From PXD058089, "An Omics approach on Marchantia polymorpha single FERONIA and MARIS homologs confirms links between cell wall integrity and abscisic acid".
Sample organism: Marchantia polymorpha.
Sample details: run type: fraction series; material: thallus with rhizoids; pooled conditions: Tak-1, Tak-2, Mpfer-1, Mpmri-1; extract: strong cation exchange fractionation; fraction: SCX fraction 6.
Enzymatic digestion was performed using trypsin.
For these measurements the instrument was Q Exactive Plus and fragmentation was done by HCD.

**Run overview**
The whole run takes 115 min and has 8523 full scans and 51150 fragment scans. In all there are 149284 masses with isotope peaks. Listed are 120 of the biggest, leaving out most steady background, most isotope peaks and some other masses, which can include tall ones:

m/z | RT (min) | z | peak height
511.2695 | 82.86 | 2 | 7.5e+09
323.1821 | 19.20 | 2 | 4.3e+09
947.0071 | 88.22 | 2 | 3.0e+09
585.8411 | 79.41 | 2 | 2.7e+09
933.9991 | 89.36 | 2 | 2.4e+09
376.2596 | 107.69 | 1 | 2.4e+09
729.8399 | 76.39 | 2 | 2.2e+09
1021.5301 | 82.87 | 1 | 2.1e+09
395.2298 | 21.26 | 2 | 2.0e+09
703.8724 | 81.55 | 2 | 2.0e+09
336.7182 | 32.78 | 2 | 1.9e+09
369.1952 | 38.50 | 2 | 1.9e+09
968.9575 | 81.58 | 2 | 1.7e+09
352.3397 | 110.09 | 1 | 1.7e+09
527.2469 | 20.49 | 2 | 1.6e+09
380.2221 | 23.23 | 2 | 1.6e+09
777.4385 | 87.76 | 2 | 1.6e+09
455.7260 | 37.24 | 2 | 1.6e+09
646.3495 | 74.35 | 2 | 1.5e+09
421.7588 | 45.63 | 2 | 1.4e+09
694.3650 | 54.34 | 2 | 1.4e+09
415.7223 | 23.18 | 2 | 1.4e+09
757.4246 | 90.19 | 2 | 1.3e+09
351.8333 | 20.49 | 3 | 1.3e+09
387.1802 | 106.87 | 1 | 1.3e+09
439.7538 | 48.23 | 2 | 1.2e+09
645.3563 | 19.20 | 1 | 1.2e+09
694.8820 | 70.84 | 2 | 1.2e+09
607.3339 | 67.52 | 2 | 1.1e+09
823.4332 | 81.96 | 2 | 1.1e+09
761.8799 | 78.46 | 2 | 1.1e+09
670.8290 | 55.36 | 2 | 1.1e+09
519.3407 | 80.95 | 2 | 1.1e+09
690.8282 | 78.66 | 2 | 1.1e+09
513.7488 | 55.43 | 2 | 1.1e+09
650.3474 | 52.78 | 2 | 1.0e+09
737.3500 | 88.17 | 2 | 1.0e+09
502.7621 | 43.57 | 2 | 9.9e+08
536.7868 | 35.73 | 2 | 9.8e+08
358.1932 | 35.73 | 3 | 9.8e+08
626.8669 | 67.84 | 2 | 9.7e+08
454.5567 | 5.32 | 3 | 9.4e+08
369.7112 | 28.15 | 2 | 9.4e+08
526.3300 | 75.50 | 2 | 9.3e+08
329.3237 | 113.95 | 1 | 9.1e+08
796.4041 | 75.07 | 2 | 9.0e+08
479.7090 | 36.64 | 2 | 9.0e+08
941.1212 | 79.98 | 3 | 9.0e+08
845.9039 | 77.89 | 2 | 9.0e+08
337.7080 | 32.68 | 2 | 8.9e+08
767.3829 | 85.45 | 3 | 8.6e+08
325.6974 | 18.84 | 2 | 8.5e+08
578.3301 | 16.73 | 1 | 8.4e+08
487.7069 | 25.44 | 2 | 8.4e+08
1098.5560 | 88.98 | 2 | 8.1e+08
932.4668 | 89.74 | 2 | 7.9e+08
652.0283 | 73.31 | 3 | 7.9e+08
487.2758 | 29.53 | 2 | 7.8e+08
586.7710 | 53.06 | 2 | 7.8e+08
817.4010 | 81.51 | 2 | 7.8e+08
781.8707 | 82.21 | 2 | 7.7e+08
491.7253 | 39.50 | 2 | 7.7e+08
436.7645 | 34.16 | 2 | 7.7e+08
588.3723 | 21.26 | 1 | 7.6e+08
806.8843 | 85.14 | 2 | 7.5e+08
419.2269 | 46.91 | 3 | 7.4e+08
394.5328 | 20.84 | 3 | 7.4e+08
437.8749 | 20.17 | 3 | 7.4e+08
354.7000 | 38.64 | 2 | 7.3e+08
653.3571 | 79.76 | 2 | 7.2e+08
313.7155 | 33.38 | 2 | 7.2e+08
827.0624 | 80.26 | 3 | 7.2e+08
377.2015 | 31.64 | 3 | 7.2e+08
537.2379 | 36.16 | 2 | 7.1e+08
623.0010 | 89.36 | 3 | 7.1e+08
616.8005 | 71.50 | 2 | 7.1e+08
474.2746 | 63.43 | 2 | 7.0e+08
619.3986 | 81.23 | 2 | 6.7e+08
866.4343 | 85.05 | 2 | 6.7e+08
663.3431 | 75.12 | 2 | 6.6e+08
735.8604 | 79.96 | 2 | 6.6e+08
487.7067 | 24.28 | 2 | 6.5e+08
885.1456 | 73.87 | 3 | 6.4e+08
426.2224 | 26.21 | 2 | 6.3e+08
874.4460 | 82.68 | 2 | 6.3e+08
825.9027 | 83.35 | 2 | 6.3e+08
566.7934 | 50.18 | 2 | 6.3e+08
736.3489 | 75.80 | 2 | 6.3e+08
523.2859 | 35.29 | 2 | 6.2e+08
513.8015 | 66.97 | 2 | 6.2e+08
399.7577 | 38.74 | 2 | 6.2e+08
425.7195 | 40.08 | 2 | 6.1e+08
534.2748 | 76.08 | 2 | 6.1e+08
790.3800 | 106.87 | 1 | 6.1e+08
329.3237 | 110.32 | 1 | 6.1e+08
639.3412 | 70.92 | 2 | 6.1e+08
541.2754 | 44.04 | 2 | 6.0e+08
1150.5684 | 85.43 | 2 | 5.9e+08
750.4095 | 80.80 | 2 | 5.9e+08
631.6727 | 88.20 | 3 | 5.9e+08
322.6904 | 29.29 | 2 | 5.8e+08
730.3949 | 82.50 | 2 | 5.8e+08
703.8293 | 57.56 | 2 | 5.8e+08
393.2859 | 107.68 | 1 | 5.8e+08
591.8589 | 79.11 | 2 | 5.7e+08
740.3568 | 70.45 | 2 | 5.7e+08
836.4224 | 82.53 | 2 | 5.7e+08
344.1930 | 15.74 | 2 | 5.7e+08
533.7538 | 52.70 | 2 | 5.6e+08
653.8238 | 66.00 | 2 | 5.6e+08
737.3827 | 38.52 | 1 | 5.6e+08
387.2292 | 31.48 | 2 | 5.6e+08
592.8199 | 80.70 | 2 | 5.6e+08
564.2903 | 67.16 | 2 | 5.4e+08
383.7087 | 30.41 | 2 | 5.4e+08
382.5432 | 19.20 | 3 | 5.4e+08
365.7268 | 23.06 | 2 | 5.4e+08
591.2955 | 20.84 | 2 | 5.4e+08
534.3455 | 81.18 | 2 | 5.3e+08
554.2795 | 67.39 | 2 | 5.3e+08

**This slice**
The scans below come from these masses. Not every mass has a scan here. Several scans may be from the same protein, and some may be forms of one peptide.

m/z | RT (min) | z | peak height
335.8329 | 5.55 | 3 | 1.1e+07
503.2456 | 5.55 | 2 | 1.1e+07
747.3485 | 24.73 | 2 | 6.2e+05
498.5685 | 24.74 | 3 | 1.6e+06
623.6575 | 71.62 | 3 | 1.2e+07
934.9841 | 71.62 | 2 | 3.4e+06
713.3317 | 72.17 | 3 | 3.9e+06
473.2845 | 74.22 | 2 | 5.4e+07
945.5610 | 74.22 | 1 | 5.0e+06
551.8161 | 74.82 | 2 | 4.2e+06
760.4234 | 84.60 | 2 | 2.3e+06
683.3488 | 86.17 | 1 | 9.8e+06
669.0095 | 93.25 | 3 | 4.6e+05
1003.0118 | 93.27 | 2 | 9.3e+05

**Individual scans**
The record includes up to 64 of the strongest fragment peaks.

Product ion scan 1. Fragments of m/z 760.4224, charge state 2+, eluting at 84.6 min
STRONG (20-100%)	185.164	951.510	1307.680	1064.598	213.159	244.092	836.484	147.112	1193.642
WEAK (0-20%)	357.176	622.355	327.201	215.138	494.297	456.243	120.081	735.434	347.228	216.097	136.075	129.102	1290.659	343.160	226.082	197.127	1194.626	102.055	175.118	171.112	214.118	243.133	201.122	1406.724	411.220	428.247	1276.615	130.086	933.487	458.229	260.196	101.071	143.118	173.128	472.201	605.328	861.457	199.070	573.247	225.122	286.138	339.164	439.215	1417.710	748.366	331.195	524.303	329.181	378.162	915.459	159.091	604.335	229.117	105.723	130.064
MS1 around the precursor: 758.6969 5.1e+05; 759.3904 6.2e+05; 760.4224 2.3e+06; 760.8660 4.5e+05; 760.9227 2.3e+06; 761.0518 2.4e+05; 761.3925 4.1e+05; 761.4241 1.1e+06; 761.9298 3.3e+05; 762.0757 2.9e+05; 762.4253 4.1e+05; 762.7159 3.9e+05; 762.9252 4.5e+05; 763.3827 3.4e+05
Peptide matches:
#1 IVNELDTIQFSIK | 99%
From: Novel plant SNARE 1 (MpNPSN1, A0A0H5BKL0)
Annotation: a(2) (185.16); y(8) (951.51); y(11) (1307.68); y(9) (1064.60); b(2) (213.16); int(NE) (244.09); y(7) (836.48); y(1) (147.11); y(10) (1193.64); int(NEL) (357.18); y(5) (622.36); b(3) (327.20); int(TI) (215.14); y(4) (494.30); b(4) (456.24); immonium F (120.08); y(6) (735.43); y(3) (347.23); int(NE-CO) (216.10); y(1)-H2O (129.10); y(11)-NH3 (1290.66); int(VNE) (343.16); int(NE-H2O) (226.08); int(TI-H2O) (197.13); immonium E (102.06); int(VN) (214.12); int(EL) (243.13); int(SI) (201.12); a(4) (428.25); y(1)-NH3 (130.09); y(2) (260.20); immonium Q (101.07); int(SI-CO) (173.13); int(NELD) (472.20); y(5)-NH3 (605.33); int(EL-H2O) (225.12); int(NEL-H2O) (339.16); b(4)-NH3 (439.22); int(LD) (229.12)

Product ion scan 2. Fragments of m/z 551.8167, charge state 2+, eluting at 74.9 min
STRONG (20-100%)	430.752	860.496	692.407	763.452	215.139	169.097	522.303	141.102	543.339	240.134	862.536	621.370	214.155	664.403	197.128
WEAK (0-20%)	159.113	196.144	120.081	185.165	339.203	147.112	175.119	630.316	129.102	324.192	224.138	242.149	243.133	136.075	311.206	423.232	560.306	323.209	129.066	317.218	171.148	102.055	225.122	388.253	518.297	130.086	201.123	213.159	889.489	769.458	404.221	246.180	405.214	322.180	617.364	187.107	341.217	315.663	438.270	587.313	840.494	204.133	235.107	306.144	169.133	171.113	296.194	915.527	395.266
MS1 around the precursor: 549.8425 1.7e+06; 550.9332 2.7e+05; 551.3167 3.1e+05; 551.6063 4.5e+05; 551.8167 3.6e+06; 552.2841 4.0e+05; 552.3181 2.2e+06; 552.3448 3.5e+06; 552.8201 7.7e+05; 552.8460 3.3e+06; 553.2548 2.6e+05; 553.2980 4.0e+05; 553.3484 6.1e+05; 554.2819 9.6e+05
Peptide matches:
#1 EIPAAVVTFR | 99%
From: Uncharacterized protein (AXG93_1276s1100, A0A176WI66)
Annotation: y(8)^2+ (430.75); y(8) (860.50); y(6) (692.41); y(7) (763.45); a(2) (215.14); int(PA) (169.10); y(4) (522.30); int(PA-CO) (141.10); int(PAA) (240.13); y(5) (621.37); immonium F (120.08); int(PAAV) (339.20); y(1) (175.12); int(AAV) (242.15); b(2) (243.13); y(3) (423.23); a(1) (102.06); b(2)-H2O (225.12); int(VT) (201.12); int(AAVV) (341.22); int(PAAVV) (438.27); int(AV) (171.11)

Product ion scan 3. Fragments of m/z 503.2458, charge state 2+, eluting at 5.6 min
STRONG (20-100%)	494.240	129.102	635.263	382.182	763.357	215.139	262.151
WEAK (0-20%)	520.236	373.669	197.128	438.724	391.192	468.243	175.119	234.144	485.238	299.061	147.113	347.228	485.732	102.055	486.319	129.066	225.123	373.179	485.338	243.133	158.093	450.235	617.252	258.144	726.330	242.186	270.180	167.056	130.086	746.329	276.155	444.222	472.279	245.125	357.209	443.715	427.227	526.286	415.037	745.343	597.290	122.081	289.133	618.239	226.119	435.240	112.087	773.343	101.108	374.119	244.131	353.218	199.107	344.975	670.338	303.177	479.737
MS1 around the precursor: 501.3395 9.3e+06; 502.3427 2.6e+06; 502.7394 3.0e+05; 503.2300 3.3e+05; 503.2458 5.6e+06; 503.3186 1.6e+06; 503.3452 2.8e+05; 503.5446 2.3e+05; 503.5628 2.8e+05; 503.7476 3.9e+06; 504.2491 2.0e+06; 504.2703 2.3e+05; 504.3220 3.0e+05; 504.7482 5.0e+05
Peptide matches:
#1 EIKDEESR | 99%
From: Novel plant SNARE 1 (MpNPSN1, A0A0H5BKL0)
Annotation: parent-H2O^2+ (494.24); y(5) (635.26); y(6)^2+ (382.18); y(6) (763.36); a(2) (215.14); y(2) (262.15); y(4) (520.24); y(6)-NH3^2+ (373.67); y(7)^2+ (438.72); y(3) (391.19); b(4)-H2O (468.24); y(1) (175.12); a(1) (102.06); b(2)-H2O (225.12); y(3)-H2O (373.18); b(2) (243.13); y(1)-NH3 (158.09); y(5)-H2O (617.25); b(6)-H2O (726.33); int(IK) (242.19); y(6)-NH3 (746.33); y(2)-NH3 (245.13); y(6)-H2O (745.34); b(5)-H2O (597.29); y(5)-NH3 (618.24); immonium R-NH3 (112.09); immonium K (101.11); int(DEE) (374.12); int(KD) (244.13); b(3)-H2O (353.22)

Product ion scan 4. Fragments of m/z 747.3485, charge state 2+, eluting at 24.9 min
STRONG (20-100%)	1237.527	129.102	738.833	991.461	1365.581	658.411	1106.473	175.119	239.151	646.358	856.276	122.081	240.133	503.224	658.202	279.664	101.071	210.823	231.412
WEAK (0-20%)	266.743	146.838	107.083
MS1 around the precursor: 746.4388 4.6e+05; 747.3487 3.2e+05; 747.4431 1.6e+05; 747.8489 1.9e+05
Peptide matches:
#1 KQMDETDQTIER | 90%
From: Novel plant SNARE 1 (MpNPSN1, A0A0H5BKL0)
Annotation: y(10) (1237.53); parent-NH3^2+ (738.83); y(8) (991.46); y(11) (1365.58); y(1) (175.12); b(2)-H2O (239.15); b(2)-NH3 (240.13); b(4) (503.22); immonium Q (101.07)

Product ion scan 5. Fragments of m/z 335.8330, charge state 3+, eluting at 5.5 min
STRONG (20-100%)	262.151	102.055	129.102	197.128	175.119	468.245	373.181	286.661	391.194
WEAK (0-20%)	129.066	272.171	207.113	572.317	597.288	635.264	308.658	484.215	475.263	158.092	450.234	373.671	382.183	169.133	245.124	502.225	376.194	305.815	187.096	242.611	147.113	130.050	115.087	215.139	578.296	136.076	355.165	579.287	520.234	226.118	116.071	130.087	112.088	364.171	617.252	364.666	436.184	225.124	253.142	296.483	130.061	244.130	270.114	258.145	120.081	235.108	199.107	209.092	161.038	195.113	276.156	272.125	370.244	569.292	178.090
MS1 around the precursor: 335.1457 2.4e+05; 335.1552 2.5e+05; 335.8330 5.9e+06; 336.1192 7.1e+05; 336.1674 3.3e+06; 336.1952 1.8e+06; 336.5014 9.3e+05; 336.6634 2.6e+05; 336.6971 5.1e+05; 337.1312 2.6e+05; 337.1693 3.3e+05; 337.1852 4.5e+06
Same neutral mass as scan 3, at another charge and at about the same time. The peaks in common include that scan's y(1), y(2), y(3), y(4), y(5) and y(6)^2+.
Peptide matches:
#1 EIKDEESR | 99%
From: Novel plant SNARE 1 (MpNPSN1, A0A0H5BKL0)
Annotation: y(2) (262.15); a(1) (102.06); y(1) (175.12); b(4)-H2O (468.25); y(3)-H2O (373.18); y(3) (391.19); b(5)-H2O (597.29); y(5) (635.26); y(1)-NH3 (158.09); y(6)-NH3^2+ (373.67); y(6)^2+ (382.18); y(2)-NH3 (245.12); y(4)-H2O (502.23); y(3)-H2O^2+ (187.10); a(2) (215.14); y(4) (520.23); immonium R-NH3 (112.09); y(5)-H2O (617.25); b(2)-H2O (225.12); int(KD) (244.13)

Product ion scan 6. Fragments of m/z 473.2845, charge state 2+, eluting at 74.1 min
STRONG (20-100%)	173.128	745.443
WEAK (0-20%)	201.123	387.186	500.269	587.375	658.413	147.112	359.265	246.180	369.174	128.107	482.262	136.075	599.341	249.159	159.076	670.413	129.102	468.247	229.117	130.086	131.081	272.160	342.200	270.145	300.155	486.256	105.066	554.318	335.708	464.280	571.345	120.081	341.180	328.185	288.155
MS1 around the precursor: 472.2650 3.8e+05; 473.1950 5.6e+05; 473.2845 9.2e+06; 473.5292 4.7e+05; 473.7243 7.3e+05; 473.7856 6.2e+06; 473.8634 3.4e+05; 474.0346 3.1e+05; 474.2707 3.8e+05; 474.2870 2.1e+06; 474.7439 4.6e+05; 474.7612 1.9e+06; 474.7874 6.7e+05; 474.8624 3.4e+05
Peptide matches:
#1 SISALDLVK | 99%
From: C-CAP/cofactor C-like domain-containing protein (AXG93_613s1030, A0A176VNS2)
Annotation: a(2) (173.13); y(7) (745.44); b(2) (201.12); int(SALD) (387.19); y(5) (587.38); y(6) (658.41); y(1) (147.11); y(3) (359.27); y(2) (246.18); int(SA) (159.08); y(1)-H2O (129.10); int(LD) (229.12); y(1)-NH3 (130.09); int(SA-CO) (131.08); int(ISA) (272.16); int(LDL) (342.20); b(3)-H2O (270.15); int(ALD) (300.16); parent-H2O^2+ (464.28); b(4)-H2O (341.18); int(DLV) (328.19); b(3) (288.16)

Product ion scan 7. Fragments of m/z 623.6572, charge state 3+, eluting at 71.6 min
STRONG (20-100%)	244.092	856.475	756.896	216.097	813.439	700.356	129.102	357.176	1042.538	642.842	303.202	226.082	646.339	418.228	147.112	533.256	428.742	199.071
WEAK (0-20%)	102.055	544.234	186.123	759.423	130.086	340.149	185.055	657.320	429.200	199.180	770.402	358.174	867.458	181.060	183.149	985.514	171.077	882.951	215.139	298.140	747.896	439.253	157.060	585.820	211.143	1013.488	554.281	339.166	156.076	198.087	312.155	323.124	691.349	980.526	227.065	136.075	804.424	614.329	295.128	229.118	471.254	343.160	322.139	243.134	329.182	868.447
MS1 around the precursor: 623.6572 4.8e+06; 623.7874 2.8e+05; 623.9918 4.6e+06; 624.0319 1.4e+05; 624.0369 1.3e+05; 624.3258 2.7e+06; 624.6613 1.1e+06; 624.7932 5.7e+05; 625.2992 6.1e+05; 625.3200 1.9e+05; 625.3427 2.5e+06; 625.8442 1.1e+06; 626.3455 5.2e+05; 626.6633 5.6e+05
Peptide matches:
#1 NELLDGGKGEPLIDDGVK | 99%
From: Novel plant SNARE 1 (MpNPSN1, A0A0H5BKL0)
Annotation: b(2) (244.09); y(8) (856.48); y(15)^2+ (756.90); a(2) (216.10); y(16)^2+ (813.44); y(14)^2+ (700.36); y(1)-H2O (129.10); b(3) (357.18); y(10) (1042.54); y(13)^2+ (642.84); y(3) (303.20); b(2)-H2O (226.08); y(6) (646.34); y(4) (418.23); y(1) (147.11); y(5) (533.26); y(8)^2+ (428.74); immonium E (102.06); int(GK) (186.12); y(7) (759.42); y(1)-NH3 (130.09); b(3)-NH3 (340.15); int(PL-CO) (183.15); y(9) (985.51); int(EL-CO) (215.14); y(15)-H2O^2+ (747.90); int(PLID) (439.25); y(11)^2+ (585.82); int(PL) (211.14); b(10) (1013.49); int(PLIDD) (554.28); b(3)-H2O (339.17); y(14)-H2O^2+ (691.35); b(2)-NH3 (227.07); y(12)^2+ (614.33); int(LD) (229.12); int(LDGG) (343.16); int(EL) (243.13); a(3) (329.18)

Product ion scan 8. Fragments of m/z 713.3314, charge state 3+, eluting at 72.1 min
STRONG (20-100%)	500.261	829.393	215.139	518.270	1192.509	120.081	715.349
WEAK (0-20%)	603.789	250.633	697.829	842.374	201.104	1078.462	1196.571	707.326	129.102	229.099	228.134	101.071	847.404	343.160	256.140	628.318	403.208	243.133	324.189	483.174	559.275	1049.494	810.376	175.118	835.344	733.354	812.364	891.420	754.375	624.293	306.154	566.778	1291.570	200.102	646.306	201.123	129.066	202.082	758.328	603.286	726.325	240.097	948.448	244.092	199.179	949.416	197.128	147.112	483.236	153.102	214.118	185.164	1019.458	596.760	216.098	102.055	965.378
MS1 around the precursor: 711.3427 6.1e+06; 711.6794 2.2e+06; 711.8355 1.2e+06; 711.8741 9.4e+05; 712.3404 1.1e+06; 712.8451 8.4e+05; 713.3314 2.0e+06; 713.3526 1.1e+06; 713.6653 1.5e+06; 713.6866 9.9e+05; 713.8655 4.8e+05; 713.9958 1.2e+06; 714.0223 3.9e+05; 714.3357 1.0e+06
Peptide matches:
#1 QQQDMIFDLQETDKENR | 90%
From: FHA domain-containing protein (Mp_1g04060, A0AAF6ALB1)
Annotation: immonium F (120.08); y(11)^2+ (697.83); parent-H2O^3+ (707.33); a(1) (101.07); b(4)-NH3 (483.17); y(1) (175.12); b(7) (891.42); y(12)^2+ (754.38); y(10)^2+ (624.29); y(9)^2+ (566.78); b(6)-H2O (726.33); b(2)-NH3 (240.10); y(8) (1019.46); immonium E (102.06)

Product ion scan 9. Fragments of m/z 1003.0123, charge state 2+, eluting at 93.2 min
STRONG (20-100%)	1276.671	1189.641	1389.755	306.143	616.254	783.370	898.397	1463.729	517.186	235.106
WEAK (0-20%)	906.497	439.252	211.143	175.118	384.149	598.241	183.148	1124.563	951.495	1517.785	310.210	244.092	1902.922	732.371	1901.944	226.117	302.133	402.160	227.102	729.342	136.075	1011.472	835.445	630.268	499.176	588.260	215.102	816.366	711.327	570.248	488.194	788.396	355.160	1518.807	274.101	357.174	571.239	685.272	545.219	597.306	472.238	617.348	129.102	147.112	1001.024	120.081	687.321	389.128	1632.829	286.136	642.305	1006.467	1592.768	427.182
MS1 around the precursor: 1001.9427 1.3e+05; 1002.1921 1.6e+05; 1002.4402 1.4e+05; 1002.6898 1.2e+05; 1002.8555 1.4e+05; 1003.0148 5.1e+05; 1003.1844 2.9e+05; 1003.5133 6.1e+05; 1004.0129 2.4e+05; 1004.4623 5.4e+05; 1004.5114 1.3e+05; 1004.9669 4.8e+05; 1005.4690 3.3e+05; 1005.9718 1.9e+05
Peptide matches:
#1 VDSADGAISPSVAAFDELLK | 99%
From: C-CAP/cofactor C-like domain-containing protein (AXG93_613s1030, A0A176VNS2)
Annotation: y(12) (1276.67); y(11) (1189.64); y(13) (1389.76); b(7) (616.25); y(8) (906.50); b(7)-H2O (598.24); int(ADG) (244.09); b(3) (302.13); b(8) (729.34); y(7) (835.45); a(7) (588.26); b(2) (215.10); b(9) (816.37); b(8)-H2O (711.33); b(5) (488.19); b(4)-H2O (355.16); int(DSA) (274.10); int(DGAI) (357.17); b(6) (545.22); y(5) (617.35); y(1)-H2O (129.10); y(1) (147.11); immonium F (120.08); int(DSAD) (389.13); y(16) (1632.83)
Likely interfering peptide: YAAISQDSGLVPIVEPEILLDGEHGIDR [z=3] - y(1) (175.12); b(2) (235.11); b(3) (306.14); y(5) (597.31); y(7) (783.37); y(8) (898.40); y(10) (1124.56)

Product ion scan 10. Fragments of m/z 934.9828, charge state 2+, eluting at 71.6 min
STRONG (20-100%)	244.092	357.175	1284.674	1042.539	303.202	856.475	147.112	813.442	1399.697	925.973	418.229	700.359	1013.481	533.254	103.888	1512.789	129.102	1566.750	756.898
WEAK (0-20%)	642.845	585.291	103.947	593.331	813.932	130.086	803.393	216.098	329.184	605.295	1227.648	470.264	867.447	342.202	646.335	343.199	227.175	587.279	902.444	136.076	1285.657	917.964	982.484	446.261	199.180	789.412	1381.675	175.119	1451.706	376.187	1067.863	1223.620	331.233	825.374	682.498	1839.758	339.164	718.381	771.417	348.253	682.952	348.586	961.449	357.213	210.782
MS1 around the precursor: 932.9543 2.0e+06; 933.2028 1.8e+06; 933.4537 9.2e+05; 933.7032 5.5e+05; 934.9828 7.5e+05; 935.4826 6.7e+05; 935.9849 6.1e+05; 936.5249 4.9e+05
The same neutral mass as scan 7, at another charge and at about the same time. Recurring here: scan 7's y(5), y(6), y(8), y(10), y(13)^2+, y(14)^2+, y(15)^2+ and y(16)^2+.
Peptide matches:
#1 NELLDGGKGEPLIDDGVK | 99%
From: Novel plant SNARE 1 (MpNPSN1, A0A0H5BKL0)
Annotation: b(2) (244.09); b(3) (357.18); y(13) (1284.67); y(10) (1042.54); y(3) (303.20); y(8) (856.48); y(1) (147.11); y(16)^2+ (813.44); y(14) (1399.70); parent-H2O^2+ (925.97); y(4) (418.23); y(14)^2+ (700.36); b(10) (1013.48); y(5) (533.25); y(15) (1512.79); y(1)-H2O (129.10); b(15) (1566.75); y(15)^2+ (756.90); y(13)^2+ (642.85); b(5) (585.29); y(1)-NH3 (130.09); b(16)-H2O^2+ (803.39); a(2) (216.10); a(3) (329.18); y(12) (1227.65); b(4) (470.26); int(LLD) (342.20); y(6) (646.34); int(LL) (227.18); int(LL-CO) (199.18); y(14)-H2O (1381.68); b(12) (1223.62); b(3)-H2O (339.16)

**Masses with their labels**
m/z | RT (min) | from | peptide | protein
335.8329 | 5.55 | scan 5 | EIKDEESR | MpNPSN1
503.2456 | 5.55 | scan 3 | EIKDEESR | MpNPSN1
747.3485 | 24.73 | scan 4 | KQMDETDQTIER | MpNPSN1
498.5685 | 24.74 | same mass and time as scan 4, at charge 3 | KQMDETDQTIER | MpNPSN1
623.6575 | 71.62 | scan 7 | NELLDGGKGEPLIDDGVK | MpNPSN1
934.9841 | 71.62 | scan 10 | NELLDGGKGEPLIDDGVK | MpNPSN1
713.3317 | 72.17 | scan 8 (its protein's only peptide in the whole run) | QQQDMIFDLQETDKENR | FHA domain-containing protein (A0AAF6ALB1) (rests on one peptide)
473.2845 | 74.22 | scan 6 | SISALDLVK | C-CAP/cofactor C-like domain-containing protein (A0A176VNS2)
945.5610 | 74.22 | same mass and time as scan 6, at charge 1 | SISALDLVK | C-CAP/cofactor C-like domain-containing protein (A0A176VNS2)
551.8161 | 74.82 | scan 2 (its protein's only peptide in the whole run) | EIPAAVVTFR | Uncharacterized protein (A0A176WI66) (rests on one peptide)
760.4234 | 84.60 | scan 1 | IVNELDTIQFSIK | MpNPSN1
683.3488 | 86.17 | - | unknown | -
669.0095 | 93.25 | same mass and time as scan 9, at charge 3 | VDSADGAISPSVAAFDELLK | C-CAP/cofactor C-like domain-containing protein (A0A176VNS2)
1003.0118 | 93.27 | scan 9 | VDSADGAISPSVAAFDELLK | C-CAP/cofactor C-like domain-containing protein (A0A176VNS2)

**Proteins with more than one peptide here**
- Scans 1, 3, 4, 5, 7 and 10: 4 peptides of Novel plant SNARE 1 (MpNPSN1, A0A0H5BKL0). These scans cover residues 66-73, 112-129, 145-156 and 185-197 of its 268 residues.
- Scans 6 and 9: 2 peptides of C-CAP/cofactor C-like domain-containing protein (AXG93_613s1030, A0A176VNS2). These scans cover residues 41-49 and 54-73 of its 520 residues.